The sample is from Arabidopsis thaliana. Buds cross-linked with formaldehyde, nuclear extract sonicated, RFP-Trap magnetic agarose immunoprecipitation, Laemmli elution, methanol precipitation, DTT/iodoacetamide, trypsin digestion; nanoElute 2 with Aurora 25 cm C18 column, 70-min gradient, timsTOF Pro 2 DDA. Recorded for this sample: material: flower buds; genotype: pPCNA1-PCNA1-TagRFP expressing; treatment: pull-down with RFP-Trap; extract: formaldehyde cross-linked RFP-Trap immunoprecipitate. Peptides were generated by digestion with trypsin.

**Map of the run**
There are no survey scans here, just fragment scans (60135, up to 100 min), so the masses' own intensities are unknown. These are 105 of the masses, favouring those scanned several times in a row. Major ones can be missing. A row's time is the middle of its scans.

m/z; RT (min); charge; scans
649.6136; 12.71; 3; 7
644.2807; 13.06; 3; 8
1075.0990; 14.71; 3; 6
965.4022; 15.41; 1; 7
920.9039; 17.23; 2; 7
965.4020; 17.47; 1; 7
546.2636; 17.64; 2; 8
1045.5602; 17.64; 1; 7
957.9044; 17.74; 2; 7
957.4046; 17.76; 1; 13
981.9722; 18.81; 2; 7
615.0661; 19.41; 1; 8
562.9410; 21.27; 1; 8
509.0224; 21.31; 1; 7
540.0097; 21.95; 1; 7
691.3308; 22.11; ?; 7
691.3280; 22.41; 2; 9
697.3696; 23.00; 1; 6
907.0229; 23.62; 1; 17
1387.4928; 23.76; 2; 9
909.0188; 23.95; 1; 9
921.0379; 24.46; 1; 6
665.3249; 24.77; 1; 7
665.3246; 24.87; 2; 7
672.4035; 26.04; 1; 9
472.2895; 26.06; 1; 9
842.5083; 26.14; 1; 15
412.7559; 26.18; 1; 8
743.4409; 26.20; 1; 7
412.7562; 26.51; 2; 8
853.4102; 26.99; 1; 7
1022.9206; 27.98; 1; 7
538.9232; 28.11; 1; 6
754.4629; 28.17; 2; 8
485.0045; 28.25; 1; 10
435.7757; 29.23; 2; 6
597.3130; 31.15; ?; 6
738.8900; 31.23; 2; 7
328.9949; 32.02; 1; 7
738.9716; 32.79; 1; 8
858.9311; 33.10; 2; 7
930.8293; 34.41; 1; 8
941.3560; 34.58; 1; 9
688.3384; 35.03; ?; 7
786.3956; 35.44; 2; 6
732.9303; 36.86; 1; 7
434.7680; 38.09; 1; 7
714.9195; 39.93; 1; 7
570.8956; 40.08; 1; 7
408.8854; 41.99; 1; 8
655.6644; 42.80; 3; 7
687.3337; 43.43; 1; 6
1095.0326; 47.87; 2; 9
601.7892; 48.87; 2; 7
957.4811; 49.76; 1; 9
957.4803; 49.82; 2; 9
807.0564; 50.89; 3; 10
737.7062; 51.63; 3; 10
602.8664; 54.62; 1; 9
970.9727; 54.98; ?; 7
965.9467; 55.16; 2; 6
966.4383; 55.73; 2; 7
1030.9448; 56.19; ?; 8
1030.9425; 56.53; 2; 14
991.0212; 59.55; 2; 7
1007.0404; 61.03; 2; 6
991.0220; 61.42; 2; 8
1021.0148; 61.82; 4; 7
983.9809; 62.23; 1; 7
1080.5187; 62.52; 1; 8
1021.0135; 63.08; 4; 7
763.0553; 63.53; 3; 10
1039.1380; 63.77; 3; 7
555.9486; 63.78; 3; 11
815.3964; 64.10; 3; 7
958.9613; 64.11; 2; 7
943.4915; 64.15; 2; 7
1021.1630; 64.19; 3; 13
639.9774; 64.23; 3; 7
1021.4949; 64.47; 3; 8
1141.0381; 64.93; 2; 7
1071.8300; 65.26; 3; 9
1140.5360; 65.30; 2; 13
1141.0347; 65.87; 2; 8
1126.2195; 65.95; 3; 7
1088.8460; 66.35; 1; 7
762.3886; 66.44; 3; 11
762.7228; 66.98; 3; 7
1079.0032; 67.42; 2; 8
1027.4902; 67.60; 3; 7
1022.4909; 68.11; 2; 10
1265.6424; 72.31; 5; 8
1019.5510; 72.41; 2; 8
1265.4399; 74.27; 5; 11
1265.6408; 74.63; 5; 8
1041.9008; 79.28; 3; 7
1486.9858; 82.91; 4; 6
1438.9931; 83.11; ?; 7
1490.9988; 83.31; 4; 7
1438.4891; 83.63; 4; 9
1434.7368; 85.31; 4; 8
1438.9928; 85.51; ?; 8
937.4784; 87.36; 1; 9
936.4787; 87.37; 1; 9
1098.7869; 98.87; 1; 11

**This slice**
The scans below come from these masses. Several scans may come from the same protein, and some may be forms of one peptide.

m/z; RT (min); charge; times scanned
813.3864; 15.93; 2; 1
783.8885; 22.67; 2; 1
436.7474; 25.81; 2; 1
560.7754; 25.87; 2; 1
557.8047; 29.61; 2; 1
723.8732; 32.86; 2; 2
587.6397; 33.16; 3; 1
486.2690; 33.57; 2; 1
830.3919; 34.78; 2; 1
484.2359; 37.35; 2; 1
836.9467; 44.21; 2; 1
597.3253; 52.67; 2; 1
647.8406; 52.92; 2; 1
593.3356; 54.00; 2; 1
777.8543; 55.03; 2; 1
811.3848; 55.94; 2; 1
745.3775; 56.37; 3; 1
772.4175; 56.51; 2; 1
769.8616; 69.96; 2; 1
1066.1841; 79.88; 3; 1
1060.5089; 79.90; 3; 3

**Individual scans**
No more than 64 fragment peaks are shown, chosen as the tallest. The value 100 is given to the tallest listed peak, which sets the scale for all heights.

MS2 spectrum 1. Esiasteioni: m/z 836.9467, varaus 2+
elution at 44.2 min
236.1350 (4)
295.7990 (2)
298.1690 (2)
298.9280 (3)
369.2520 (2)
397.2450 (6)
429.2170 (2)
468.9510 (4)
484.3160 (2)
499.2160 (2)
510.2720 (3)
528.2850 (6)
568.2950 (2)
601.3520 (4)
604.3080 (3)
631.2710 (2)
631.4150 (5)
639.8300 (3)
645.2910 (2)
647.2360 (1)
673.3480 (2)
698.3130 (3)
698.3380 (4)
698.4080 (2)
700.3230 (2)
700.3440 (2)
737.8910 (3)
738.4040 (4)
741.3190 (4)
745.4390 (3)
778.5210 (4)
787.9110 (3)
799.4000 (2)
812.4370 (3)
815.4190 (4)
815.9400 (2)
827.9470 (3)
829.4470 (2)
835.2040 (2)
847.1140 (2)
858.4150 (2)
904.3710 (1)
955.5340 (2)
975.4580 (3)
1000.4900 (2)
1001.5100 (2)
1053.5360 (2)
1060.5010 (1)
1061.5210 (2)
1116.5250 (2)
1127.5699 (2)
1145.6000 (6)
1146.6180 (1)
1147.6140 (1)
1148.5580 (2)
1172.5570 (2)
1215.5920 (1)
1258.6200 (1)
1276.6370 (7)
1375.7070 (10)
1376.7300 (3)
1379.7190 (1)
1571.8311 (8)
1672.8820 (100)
Best candidate: TPVVMGDEVDKEILK
Match confidence: 99%
Could also be: n/a
From: T-complex protein 1 subunit zeta 2 (CCT6B, Q8L7N0)
Peak annotations: 745.44 (y6); 1145.60 (y10); 1276.64 (y11); 1375.71 (y12); 737.89 (y13++); 1571.83 (y14); 397.25 (b4); 528.29 (b5); 700.32 (b7); 484.32 (y4-H2O); 955.53 (y8-H2O); 1258.62 (y11-H2O); 510.27 (b5-H2O); 698.34 (b13-H2O++); 827.95 (precursor-H2O++); 1672.88 (precursor)

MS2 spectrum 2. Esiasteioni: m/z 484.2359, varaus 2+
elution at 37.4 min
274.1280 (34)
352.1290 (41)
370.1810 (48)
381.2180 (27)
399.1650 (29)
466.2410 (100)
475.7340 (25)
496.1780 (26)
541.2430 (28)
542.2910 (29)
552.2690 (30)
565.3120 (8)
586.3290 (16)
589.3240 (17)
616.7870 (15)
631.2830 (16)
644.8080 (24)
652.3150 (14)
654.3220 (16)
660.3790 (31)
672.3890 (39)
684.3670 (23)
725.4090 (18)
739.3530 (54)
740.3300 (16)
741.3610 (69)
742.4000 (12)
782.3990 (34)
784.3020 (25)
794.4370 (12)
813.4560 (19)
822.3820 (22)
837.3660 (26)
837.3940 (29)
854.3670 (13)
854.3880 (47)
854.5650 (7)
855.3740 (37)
Best candidate: IDSWFGSR
Match confidence: 80%
Could also be: something unlisted (confidence 20%)
From: Large ribosomal subunit protein uL6x (RPL9D, Q9SZX9), if the peptide is right
Peak annotations: 466.24 (y4); 652.32 (y5); 739.35 (y6); 370.18 (y6++); 854.39 (y7); 837.37 (y7-NH3); 631.28 (b5-H2O)

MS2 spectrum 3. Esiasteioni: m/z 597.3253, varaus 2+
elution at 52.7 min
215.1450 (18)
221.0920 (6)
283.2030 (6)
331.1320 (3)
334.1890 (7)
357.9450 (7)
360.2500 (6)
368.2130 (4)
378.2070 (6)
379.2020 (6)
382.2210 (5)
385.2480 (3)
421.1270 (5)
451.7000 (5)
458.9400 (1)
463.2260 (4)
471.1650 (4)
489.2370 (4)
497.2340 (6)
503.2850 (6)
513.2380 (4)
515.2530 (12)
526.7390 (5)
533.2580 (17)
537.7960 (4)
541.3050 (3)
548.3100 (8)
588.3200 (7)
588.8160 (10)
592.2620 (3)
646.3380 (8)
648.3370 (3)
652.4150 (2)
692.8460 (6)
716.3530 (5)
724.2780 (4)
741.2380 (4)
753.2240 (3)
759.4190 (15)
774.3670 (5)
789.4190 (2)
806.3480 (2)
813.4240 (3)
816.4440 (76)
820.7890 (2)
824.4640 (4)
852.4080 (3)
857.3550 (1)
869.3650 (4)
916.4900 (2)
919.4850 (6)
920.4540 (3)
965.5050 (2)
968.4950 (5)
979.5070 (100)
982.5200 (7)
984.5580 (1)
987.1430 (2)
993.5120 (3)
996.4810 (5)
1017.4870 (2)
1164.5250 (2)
Best candidate: TLYGLIEEAGK
Match confidence: 99%
Could also be: n/a
From: hypothetical protein (AT9943_LOCUS16255, A0A7G2EZI5)
Peak annotations: 533.26 (y5); 646.34 (y6); 759.42 (y7); 816.44 (y8); 979.51 (y9); 378.21 (b3); 548.31 (b5); 919.49 (b8); 515.25 (y5-H2O); 537.80 (y10-H2O++); 588.32 (precursor-H2O++); 588.82 (precursor-NH3++); 221.09 (internal-YG)

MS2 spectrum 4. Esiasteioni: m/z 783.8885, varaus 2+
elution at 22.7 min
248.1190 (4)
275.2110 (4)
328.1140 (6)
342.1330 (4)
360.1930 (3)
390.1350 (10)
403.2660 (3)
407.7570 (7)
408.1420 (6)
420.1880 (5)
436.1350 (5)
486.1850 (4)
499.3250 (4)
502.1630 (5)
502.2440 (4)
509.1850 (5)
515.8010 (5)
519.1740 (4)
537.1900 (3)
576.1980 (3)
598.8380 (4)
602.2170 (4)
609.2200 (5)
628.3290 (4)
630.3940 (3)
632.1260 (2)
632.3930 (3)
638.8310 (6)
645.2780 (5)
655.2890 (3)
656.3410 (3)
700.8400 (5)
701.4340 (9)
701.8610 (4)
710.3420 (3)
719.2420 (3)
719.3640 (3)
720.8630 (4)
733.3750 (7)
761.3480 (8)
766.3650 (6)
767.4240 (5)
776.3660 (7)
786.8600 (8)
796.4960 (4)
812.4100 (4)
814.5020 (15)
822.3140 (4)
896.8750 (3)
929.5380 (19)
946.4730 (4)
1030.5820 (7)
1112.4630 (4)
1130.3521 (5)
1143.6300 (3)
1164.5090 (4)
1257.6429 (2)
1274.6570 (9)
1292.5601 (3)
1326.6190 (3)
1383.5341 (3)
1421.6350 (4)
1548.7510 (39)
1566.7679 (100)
Best candidate: EYDETDLANIQKK
Match confidence: 99%
Could also be: n/a
From: F9L1.21 protein (At1g15270, Q9XI42)
Peak annotations: 275.21 (y2); 403.27 (y3); 630.39 (y5); 701.43 (y6); 814.50 (y7); 407.76 (y7++); 929.54 (y8); 1030.58 (y9); 515.80 (y9++); 1274.66 (y11); 719.36 (y12++); 408.14 (b3); 537.19 (b4); 1164.51 (b10); 1292.56 (b11); 499.33 (y4-NH3); 1257.64 (y11-NH3); 390.14 (b3-H2O); 519.17 (b4-H2O); 509.19 (a4); 1566.77 (precursor)

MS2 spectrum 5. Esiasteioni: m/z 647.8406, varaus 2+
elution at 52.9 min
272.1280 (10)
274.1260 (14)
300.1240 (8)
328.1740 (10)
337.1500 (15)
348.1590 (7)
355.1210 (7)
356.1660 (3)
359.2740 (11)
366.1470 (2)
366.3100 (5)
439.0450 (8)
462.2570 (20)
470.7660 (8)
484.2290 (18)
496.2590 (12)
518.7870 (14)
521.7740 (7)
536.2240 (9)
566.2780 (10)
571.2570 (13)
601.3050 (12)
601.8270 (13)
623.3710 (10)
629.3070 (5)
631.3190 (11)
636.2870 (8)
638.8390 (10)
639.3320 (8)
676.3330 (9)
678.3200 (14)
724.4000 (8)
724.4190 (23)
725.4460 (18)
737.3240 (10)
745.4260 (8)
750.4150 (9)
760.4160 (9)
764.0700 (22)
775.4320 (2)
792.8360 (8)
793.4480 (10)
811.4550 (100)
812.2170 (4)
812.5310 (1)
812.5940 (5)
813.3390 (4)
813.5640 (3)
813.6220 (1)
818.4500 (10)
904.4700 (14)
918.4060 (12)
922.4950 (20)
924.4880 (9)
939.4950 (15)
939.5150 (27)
Best candidate: (pyro)-QMLQSTTYIVK
Match confidence: 90%
Could also be: n/a
From: Eukaryotic aspartyl protease family protein (MOJ9.20, F4K5B9)
Peak annotations: 623.37 (y5); 724.42 (y6); 811.46 (y7); 939.52 (y8); 356.17 (b3); 484.23 (b4); 571.26 (b5); 793.45 (y7-H2O); 922.50 (y8-NH3); 918.41 (b8-H2O); 328.17 (a3); 638.84 (precursor-H2O++); 639.33 (precursor-NH3++)

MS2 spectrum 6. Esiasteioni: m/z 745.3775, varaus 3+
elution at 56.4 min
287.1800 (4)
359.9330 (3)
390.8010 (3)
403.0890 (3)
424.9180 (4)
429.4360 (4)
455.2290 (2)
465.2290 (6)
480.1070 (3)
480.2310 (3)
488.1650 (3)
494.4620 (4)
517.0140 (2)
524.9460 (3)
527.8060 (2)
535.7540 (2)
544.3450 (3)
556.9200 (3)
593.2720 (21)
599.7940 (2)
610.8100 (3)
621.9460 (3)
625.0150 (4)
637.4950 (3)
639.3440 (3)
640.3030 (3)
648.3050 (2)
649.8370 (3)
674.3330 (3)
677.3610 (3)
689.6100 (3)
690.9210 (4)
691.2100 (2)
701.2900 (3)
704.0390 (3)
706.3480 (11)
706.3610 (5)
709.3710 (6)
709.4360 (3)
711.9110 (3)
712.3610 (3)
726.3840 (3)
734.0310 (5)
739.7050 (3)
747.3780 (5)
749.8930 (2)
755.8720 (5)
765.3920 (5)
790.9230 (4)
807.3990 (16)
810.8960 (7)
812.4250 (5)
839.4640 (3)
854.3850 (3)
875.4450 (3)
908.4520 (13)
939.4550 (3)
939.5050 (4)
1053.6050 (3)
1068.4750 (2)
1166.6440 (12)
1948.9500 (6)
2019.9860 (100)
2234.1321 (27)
Best candidate: TIAAEKLPDLNC(cam)TTIESAMR
Match confidence: 99%
Could also be: n/a
From: Large ribosomal subunit protein uL11c (RPL11, Q9MAP3)
Peak annotations: 593.27 (y5); 706.36 (y6); 807.40 (y7); 908.45 (y8); 1068.48 (y9); 648.31 (y11++); 810.90 (y14++); 939.46 (y16++); 1948.95 (y17); 2019.99 (y18); 939.51 (b9); 1166.64 (b11); 709.44 (b7-H2O); 755.87 (b14-H2O++); 812.43 (b15-H2O++); 739.71 (precursor-NH3+++); 2234.13 (precursor); 701.29 (internal-PDLNC(cam)T)

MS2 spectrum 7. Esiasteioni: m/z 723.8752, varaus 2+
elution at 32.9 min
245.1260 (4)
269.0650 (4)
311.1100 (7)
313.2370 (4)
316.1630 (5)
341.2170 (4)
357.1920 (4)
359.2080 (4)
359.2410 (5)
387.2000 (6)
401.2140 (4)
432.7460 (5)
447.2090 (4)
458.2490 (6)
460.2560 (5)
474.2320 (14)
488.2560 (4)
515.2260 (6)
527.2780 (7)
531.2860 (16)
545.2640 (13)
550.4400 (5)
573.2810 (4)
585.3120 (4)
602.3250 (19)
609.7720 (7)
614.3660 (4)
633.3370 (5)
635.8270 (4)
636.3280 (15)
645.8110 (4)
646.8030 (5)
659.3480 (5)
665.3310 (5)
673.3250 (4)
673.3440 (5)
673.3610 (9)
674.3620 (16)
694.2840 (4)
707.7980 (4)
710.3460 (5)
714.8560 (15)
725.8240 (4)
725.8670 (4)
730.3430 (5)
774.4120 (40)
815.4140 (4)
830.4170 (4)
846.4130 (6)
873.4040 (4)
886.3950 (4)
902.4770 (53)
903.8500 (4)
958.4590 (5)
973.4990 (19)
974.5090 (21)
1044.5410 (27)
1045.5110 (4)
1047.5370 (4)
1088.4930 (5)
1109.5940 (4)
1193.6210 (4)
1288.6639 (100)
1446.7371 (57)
Best candidate: GTPFAAQTAAGN(deam)AIR
Match confidence: 98%
Could also be: n/a
From: Small ribosomal subunit protein uS11c (rps11, P56802)
Peak annotations: 359.24 (y3); 531.29 (y5); 602.33 (y6); 673.36 (y7); 774.41 (y8); 902.48 (y9); 973.50 (y10); 1044.54 (y11); 1288.66 (y13); 474.23 (b5); 545.26 (b6); 673.33 (b7); 1088.49 (b12); 635.83 (y13-H2O++); 636.33 (y13-NH3++); 714.86 (precursor-H2O++); 1446.74 (precursor); 245.13 (internal-PF); 316.16 (internal-PFA); 387.20 (internal-PFAA); 974.51 (y10 13C)

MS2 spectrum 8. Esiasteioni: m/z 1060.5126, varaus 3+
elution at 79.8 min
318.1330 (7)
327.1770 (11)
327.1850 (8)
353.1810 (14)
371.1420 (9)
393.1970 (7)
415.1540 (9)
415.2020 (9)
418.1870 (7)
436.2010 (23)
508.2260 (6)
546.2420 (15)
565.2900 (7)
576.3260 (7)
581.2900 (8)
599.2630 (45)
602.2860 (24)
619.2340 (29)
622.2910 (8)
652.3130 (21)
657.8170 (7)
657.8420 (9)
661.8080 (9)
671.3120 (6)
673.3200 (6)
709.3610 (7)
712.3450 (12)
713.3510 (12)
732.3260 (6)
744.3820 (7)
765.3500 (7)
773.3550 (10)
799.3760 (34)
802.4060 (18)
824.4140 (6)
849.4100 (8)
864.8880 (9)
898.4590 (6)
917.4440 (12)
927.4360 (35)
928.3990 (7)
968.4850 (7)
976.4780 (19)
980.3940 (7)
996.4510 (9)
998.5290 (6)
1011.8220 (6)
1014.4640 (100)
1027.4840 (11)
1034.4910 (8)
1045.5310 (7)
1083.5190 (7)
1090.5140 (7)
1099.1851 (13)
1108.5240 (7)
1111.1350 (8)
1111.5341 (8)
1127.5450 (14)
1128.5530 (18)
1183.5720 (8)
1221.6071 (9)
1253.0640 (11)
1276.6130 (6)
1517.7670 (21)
Best candidate: GAGPATFSISSMLTITESDWLSQSLYTC(cam)R
Match confidence: 90%
Could also be: n/a
Peak annotations: 436.20 (y3); 599.26 (y4); 712.35 (y5); 799.38 (y6); 927.44 (y7); 1014.46 (y8); 1127.55 (y9); 602.29 (b7); 802.41 (b9); 976.48 (b11); 418.19 (y3-H2O); 996.45 (y8-H2O); 864.89 (y14-NH3++); 671.31 (b8-H2O); 1517.77 (b16-H2O); 1128.55 (y9 13C)

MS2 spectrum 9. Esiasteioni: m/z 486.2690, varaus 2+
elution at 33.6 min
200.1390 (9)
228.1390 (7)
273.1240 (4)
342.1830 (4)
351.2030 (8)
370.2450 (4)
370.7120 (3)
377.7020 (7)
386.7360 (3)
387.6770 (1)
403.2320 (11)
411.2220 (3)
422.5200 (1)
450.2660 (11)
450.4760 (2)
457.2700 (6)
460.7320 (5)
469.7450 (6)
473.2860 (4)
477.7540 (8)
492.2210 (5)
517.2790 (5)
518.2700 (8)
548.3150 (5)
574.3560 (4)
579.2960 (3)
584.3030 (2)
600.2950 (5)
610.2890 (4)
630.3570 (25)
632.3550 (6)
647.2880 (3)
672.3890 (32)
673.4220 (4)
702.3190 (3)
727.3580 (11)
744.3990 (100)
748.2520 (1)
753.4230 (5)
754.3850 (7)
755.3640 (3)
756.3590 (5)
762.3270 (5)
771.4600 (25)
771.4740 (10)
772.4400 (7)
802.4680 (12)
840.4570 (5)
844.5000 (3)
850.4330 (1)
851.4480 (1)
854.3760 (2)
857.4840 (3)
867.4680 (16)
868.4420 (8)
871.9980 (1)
Best candidate: NLNLNLDR
Match confidence: 99%
Could also be: n/a
From: RNA-binding protein Y14 (Y14, F4I9J7)
Peak annotations: 403.23 (y3); 517.28 (y4); 630.36 (y5); 744.40 (y6); 857.48 (y7); 342.18 (b3); 273.12 (y2-NH3); 840.46 (y7-NH3); 200.14 (a2); 477.75 (precursor-NH3++)

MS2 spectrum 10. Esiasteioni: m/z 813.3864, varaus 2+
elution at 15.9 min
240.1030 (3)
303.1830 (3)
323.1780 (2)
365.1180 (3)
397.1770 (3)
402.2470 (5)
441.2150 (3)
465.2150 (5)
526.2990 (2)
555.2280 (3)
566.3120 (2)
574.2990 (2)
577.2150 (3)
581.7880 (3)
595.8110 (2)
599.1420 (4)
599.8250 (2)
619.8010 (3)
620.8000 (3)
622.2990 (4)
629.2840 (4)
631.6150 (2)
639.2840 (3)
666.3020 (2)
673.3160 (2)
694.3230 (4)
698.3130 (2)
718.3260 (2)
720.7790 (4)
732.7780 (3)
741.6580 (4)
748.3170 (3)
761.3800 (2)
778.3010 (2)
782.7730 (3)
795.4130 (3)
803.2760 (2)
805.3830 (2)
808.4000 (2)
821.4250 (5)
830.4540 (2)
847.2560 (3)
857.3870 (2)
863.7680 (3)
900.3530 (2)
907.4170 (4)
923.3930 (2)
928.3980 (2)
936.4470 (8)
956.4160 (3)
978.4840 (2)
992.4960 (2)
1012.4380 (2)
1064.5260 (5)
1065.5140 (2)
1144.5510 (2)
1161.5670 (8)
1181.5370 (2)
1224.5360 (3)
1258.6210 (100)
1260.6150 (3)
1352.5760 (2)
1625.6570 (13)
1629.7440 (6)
Best candidate: (pyro)-QQQPPQDQQYVQR
Match confidence: 99%
Could also be: n/a
From: DEAD-box ATP-dependent RNA helicase 12 (RH12, Q9M2E0)
Peak annotations: 303.18 (y2); 402.25 (y3); 821.43 (y6); 936.45 (y7); 1064.53 (y8); 1161.57 (y9); 1258.62 (y10); 465.22 (b4); 1224.54 (b10); 1144.55 (y9-NH3); 620.80 (y10-H2O++)

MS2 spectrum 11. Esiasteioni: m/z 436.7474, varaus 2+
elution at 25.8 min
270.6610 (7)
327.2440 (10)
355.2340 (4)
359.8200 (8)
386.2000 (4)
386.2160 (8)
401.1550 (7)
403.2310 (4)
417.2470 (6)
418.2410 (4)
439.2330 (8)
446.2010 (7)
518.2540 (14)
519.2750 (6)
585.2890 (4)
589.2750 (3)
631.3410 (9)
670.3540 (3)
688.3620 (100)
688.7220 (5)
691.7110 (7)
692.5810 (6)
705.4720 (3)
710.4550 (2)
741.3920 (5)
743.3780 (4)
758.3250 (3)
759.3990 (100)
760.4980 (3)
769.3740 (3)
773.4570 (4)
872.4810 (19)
Best candidate: IAGLDVER
Match confidence: 85%
Could also be: something unlisted (confidence 15%)
Peak annotations: 403.23 (y3); 518.25 (y4); 631.34 (y5); 688.36 (y6); 759.40 (y7); 355.23 (b4); 386.20 (y3-NH3); 670.35 (y6-H2O); 741.39 (y7-H2O); 872.48 (precursor)

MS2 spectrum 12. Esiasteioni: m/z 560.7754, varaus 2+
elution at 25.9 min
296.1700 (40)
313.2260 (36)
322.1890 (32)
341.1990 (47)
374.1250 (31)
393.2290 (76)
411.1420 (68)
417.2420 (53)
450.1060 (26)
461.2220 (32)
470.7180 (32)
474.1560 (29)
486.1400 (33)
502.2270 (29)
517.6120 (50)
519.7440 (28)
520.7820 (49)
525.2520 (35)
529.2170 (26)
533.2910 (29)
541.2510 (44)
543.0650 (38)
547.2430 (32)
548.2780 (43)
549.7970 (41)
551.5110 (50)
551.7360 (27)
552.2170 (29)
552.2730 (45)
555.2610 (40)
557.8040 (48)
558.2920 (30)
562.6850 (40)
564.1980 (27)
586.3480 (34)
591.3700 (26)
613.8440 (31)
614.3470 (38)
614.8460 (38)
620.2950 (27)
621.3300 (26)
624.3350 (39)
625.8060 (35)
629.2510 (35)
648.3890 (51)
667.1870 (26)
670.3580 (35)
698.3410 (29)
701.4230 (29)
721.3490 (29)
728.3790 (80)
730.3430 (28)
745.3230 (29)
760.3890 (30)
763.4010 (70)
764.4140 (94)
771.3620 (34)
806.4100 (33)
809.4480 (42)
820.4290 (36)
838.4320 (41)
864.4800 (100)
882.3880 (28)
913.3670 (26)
Best candidate: AGDGGN(deam)GVVAFR
Match confidence: 90%
Could also be: n/a
From: GTP-binding protein OBGC, chloroplastic (OBGL, Q8L7L0)
Peak annotations: 322.19 (y2); 393.23 (y3); 591.37 (y5); 648.39 (y6); 763.40 (y7); 820.43 (y8); 525.25 (y11++); 629.25 (b8)

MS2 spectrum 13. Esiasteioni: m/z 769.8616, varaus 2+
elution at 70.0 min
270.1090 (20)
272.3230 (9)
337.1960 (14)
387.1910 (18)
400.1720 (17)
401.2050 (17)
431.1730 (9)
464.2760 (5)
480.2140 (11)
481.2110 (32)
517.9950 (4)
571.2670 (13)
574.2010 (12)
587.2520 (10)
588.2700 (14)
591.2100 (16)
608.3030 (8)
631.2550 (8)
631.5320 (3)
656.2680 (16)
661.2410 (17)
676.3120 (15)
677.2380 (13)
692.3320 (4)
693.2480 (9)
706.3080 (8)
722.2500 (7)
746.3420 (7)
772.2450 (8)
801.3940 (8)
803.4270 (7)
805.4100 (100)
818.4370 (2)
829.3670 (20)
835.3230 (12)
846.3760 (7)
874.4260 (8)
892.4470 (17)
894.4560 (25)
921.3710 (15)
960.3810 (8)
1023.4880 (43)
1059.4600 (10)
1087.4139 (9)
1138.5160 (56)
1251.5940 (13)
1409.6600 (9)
Best candidate: (ac)-STGLDMSLDDMIAK
Match confidence: 99%
Could also be: n/a
From: THO complex subunit 4A (ALY1, Q8L773)
Peak annotations: 692.33 (y6); 805.41 (y7); 892.45 (y8); 1023.49 (y9); 1138.52 (y10); 1251.59 (y11); 1409.66 (y13); 401.21 (b4); 874.43 (y8-H2O); 270.11 (b3-H2O); 829.37 (b8-H2O); 387.19 (internal-TGLD)

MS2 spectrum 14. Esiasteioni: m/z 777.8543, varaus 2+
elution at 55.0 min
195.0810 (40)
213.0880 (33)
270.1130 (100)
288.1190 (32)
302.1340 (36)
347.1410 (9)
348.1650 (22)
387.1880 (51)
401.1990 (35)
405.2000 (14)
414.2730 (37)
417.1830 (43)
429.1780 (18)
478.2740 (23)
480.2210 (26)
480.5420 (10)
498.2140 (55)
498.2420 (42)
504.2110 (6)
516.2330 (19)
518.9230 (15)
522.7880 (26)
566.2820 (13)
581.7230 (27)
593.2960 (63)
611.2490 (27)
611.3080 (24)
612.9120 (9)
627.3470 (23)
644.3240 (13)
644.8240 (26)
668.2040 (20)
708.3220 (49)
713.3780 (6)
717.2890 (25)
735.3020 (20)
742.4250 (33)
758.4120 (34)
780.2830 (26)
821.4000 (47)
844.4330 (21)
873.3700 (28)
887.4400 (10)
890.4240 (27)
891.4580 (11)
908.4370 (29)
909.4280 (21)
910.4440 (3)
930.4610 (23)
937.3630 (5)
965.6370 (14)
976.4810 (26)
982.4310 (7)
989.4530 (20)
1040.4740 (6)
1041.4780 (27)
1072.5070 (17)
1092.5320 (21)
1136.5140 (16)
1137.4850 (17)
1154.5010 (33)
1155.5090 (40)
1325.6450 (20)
Compared with scan 13, this peptide measures about 15.99 Da heavier. Shared peaks include scan 13's b4. Shifted by that mass: that scan's y6 to 708.32, y7 to 821.40, y8 to 908.44, y10 to 1154.50.
Best candidate: (ac)-STGLDMSLDDM(ox)IAK
Match confidence: 99%
Could also be: n/a
From: THO complex subunit 4A (ALY1, Q8L773)
Peak annotations: 478.27 (y4); 593.30 (y5); 708.32 (y6); 821.40 (y7); 908.44 (y8); 1154.50 (y10); 288.12 (b3); 401.20 (b4); 516.23 (b5); 414.27 (y4-CH4SO); 644.32 (y6-CH4SO); 890.42 (y8-H2O); 1136.51 (y10-H2O); 1137.49 (y10-NH3); 213.09 (b2-H2O); 270.11 (b3-H2O); 498.21 (b5-H2O); 387.19 (internal-TGLD); 1155.51 (y10 13C)

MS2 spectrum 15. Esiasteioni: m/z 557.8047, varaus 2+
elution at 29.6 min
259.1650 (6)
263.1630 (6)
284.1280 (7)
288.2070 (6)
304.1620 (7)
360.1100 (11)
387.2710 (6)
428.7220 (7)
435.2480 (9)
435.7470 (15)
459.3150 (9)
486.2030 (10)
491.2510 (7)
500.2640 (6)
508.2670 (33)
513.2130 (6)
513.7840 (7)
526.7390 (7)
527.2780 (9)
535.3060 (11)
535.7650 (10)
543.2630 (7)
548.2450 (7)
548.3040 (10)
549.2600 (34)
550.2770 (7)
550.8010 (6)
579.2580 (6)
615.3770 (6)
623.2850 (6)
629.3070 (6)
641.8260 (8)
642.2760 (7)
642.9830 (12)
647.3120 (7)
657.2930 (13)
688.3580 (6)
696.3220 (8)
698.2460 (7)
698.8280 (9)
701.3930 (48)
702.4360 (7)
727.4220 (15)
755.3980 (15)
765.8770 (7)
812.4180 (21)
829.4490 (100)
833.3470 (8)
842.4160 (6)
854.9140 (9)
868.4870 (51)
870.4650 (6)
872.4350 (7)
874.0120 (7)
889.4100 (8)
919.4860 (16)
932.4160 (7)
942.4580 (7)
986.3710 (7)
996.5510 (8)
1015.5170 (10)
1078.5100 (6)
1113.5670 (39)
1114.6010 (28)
Best candidate: VWQNEAVLR
Match confidence: 99%
Could also be: n/a
From: Uncharacterized protein (At1g27435, A0A178W802)
Peak annotations: 288.21 (y2); 387.27 (y3); 701.39 (y6); 829.45 (y7); 1015.52 (y8); 508.27 (y8++); 657.29 (b5); 812.42 (y7-NH3); 1114.60 (precursor)

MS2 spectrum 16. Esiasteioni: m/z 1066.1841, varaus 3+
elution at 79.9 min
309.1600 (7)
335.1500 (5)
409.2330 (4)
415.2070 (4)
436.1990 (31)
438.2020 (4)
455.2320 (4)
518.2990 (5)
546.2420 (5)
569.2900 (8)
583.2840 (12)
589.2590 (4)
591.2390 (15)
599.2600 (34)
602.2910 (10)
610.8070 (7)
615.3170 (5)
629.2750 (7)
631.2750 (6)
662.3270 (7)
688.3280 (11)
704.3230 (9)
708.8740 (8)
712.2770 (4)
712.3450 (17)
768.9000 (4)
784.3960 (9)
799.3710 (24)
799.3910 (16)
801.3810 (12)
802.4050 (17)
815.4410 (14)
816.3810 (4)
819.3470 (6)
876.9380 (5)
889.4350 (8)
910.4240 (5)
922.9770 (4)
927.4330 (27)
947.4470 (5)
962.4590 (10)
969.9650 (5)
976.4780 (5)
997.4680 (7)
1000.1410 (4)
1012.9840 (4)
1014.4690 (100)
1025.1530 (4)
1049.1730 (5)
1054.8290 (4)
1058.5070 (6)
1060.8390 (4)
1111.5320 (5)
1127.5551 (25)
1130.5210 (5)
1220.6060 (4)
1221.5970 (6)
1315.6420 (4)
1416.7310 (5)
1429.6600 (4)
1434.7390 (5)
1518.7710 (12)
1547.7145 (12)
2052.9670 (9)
Best candidate: GAGPATFSISSMLTITESDW(ox)LSQSLYTC(cam)R isolated at M+1
Match confidence: 80%
Could also be: GAGPATFSISSM(ox)LTITESDWLSQSLYTC(cam)R isolated at M+1 (confidence 10%)
Peak annotations under the best match: 335.15 (y2); 436.20 (y3); 599.26 (y4); 712.35 (y5); 799.37 (y6); 927.43 (y7); 1014.47 (y8); 1127.56 (y9); 455.23 (b6); 602.29 (b7); 802.41 (b9); 889.44 (b10); 976.48 (b11); 1220.61 (b13); 1434.74 (b15); 910.42 (y7-NH3); 784.40 (b9-H2O); 1416.73 (b15-H2O)

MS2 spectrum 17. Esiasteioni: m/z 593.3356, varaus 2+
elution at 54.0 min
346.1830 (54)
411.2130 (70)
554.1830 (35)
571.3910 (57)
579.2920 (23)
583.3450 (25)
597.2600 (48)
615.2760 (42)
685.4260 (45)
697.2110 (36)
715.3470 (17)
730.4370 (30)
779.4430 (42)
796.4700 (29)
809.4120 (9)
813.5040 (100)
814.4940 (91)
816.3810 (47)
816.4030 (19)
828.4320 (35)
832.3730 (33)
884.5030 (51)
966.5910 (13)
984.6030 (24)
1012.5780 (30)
Best candidate: SN(deam)GIQNVLALR
Match confidence: 65%
Could also be: something unlisted (confidence 35%)
From: Methylenetetrahydrofolate reductase (NADH) 1 (MTHFR1, Q9SE60) (or a close relative), if the peptide is right
Peak annotations: 571.39 (y5); 685.43 (y6); 813.50 (y7); 615.28 (b6); 796.47 (y7-NH3); 966.59 (y9-NH3); 597.26 (b6-H2O); 809.41 (b8-H2O)

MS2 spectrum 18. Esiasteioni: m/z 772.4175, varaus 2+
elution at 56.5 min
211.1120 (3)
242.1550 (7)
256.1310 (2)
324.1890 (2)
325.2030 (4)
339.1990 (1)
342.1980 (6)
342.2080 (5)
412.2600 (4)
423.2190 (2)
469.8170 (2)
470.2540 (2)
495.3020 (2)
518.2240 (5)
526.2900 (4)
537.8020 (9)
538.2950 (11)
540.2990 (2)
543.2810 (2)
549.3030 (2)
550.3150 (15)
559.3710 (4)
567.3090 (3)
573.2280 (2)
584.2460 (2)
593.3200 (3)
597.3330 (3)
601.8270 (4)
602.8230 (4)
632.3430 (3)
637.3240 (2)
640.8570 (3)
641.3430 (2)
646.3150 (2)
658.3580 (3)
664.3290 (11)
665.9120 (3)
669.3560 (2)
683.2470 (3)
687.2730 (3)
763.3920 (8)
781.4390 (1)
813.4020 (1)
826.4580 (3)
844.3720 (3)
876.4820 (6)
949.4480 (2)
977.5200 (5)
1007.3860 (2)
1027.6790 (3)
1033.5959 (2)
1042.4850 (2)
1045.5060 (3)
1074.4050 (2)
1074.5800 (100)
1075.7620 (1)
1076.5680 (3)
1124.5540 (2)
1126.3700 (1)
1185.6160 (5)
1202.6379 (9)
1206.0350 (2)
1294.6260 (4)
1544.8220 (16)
Best candidate: EVIQPTIVDPASFK
Match confidence: 99%
Could also be: n/a
From: Methylenetetrahydrofolate reductase (NADH) 1 (MTHFR1, Q9SE60)
Peak annotations: 549.30 (y5); 664.33 (y6); 763.39 (y7); 876.48 (y8); 977.52 (y9); 1074.58 (y10); 537.80 (y10++); 1202.64 (y11); 601.83 (y11++); 658.36 (y12++); 342.20 (b3); 470.25 (b4); 567.31 (b5); 781.44 (b7); 646.32 (y6-H2O); 1185.62 (y11-NH3); 593.32 (y11-NH3++); 324.19 (b3-H2O); 339.20 (internal-IQP)

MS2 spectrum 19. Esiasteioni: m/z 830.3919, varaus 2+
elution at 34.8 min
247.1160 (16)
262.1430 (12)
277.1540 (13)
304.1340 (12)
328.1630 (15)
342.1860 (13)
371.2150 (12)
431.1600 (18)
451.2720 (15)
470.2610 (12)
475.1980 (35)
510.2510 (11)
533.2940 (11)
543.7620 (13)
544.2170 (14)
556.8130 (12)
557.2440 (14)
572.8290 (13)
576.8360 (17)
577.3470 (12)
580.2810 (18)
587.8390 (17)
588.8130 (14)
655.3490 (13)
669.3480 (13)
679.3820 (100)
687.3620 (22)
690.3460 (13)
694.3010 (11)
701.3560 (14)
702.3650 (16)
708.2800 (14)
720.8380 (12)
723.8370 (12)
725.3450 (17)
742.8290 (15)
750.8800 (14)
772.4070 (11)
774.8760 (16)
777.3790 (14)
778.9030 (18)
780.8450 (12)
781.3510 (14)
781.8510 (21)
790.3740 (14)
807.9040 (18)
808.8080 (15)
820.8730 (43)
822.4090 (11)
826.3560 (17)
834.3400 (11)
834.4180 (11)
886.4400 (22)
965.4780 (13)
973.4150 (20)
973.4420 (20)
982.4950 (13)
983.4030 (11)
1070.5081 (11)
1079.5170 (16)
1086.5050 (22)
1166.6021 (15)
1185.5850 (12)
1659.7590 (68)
Best candidate: VNNM(ox)VLFDQGTYDK
Match confidence: 99%
Could also be: n/a
From: Small ribosomal subunit protein eS25y (RPS25B, Q9SIK2)
Peak annotations: 262.14 (y2); 826.36 (y7); 973.42 (y8); 1086.51 (y9); 543.76 (y9++); 1185.59 (y10); 723.84 (y12++); 780.85 (y13++); 328.16 (b3); 475.20 (b4); 687.36 (b6); 834.42 (b7); 694.30 (y6-NH3); 557.24 (b5-NH3); 669.35 (b6-H2O); 781.35 (y13++ 13C); 781.85 (y13++ 13C2)

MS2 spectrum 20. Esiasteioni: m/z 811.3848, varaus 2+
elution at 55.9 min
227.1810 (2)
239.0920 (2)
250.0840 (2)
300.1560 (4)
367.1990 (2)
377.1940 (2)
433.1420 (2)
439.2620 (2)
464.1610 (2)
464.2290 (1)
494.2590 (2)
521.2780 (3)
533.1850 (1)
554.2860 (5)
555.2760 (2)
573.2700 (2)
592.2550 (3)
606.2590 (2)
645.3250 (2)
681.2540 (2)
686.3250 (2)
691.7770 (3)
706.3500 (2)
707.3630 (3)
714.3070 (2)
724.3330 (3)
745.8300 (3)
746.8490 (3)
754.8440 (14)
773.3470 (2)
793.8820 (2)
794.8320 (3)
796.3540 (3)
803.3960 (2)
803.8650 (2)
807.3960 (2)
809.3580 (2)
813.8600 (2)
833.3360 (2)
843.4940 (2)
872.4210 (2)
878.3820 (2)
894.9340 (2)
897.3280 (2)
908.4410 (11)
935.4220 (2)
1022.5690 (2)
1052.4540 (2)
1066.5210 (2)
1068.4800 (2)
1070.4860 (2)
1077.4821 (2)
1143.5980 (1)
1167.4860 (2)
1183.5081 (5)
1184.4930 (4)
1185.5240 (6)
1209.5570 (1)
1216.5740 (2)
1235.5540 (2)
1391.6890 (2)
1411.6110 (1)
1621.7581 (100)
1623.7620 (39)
Compared with scan 6, this peptide measures about 612.36 Da lighter. Recurring here: scan 6's y6, y7, y8 and y9. Shifted by that mass: scan 6's b11 to 554.29 (b5 here).
Best candidate: LPDLN(deam)C(cam)TTIESAMR
Match confidence: 99%
Could also be: n/a
From: Large ribosomal subunit protein uL11c (RPL11, Q9MAP3)
Peak annotations: 377.19 (y3); 464.23 (y4); 706.35 (y6); 807.40 (y7); 908.44 (y8); 1068.48 (y9); 1183.51 (y10); 592.26 (y10++); 1411.61 (y12); 754.84 (y13++); 439.26 (b4); 554.29 (b5); 714.31 (b6); 745.83 (y13-H2O++); 1621.76 (precursor)

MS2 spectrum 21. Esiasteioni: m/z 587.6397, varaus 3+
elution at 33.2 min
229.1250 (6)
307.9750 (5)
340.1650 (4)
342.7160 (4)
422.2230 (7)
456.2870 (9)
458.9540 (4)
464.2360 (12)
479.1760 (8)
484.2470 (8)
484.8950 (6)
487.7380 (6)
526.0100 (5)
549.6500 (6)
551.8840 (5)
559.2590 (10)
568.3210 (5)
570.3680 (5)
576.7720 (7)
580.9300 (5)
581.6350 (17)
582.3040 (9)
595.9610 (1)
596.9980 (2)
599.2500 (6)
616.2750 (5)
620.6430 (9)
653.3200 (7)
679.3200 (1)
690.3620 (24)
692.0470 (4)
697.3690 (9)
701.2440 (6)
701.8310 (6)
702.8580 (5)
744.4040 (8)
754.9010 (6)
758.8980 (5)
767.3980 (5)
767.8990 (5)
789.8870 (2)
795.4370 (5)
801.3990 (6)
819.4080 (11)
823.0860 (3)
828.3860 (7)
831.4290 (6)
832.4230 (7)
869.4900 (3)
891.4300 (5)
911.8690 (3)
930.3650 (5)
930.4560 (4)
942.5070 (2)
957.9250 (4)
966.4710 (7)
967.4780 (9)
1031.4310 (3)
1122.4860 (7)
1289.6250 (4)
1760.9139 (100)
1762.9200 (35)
Best candidate: VEKVPGGQFEDSEVLK
Match confidence: 90%
Could also be: n/a
From: T-complex protein 1 subunit gamma (CCT3, Q84WV1)
Peak annotations: 690.36 (y6); 819.41 (y7); 966.47 (y8); 653.32 (y12++); 702.86 (y13++); 831.43 (y15++); 456.29 (b4); 795.44 (b8); 942.51 (b9); 701.83 (b13++); 801.40 (y7-H2O); 581.64 (precursor-H2O+++); 1760.91 (precursor); 340.17 (internal-PGGQ); 479.18 (internal-FEDS); 616.28 (internal-PGGQFE)

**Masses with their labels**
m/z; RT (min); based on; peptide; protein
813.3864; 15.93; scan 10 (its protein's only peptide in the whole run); (pyro)-QQQPPQDQQYVQR; RH12 (rests on one peptide)
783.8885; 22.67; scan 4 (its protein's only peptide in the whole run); EYDETDLANIQKK; F9L1.21 protein (Q9XI42) (rests on one peptide)
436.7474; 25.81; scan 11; IAGLDVER; -
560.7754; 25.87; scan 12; AGDGGN(deam)GVVAFR; OBGL
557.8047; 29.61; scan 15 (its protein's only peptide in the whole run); VWQNEAVLR; Uncharacterized protein (A0A178W802) (rests on one peptide)
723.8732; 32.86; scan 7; GTPFAAQTAAGN(deam)AIR; rps11
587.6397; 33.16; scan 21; VEKVPGGQFEDSEVLK; CCT3
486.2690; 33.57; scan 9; NLNLNLDR; Y14
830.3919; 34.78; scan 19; VNNM(ox)VLFDQGTYDK; RPS25B
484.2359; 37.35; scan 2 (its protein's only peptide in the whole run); IDSWFGSR (uncertain); RPL9D, if the peptide is right (rests on one peptide)
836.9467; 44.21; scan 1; TPVVMGDEVDKEILK; CCT6B
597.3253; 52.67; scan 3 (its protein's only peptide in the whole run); TLYGLIEEAGK; hypothetical protein (A0A7G2EZI5) (rests on one peptide)
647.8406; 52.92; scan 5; (pyro)-QMLQSTTYIVK; MOJ9.20
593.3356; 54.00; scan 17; SN(deam)GIQNVLALR (uncertain); MTHFR1 (or a close relative), if the peptide is right
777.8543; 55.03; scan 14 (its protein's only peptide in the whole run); (ac)-STGLDMSLDDM(ox)IAK; ALY1 (rests on one peptide)
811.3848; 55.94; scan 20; LPDLN(deam)C(cam)TTIESAMR; RPL11
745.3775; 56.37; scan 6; TIAAEKLPDLNC(cam)TTIESAMR; RPL11
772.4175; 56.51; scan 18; EVIQPTIVDPASFK; MTHFR1
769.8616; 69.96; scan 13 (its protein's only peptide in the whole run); (ac)-STGLDMSLDDMIAK; ALY1 (rests on one peptide)
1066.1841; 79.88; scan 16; GAGPATFSISSMLTITESDW(ox)LSQSLYTC(cam)R isolated at M+1 (site uncertain); -
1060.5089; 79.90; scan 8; GAGPATFSISSMLTITESDWLSQSLYTC(cam)R; -

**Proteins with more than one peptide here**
- Scans 6 and 20: 2 peptides of Large ribosomal subunit protein uL11c (RPL11, Q9MAP3). These scans cover residues 176-195 of its 222 residues.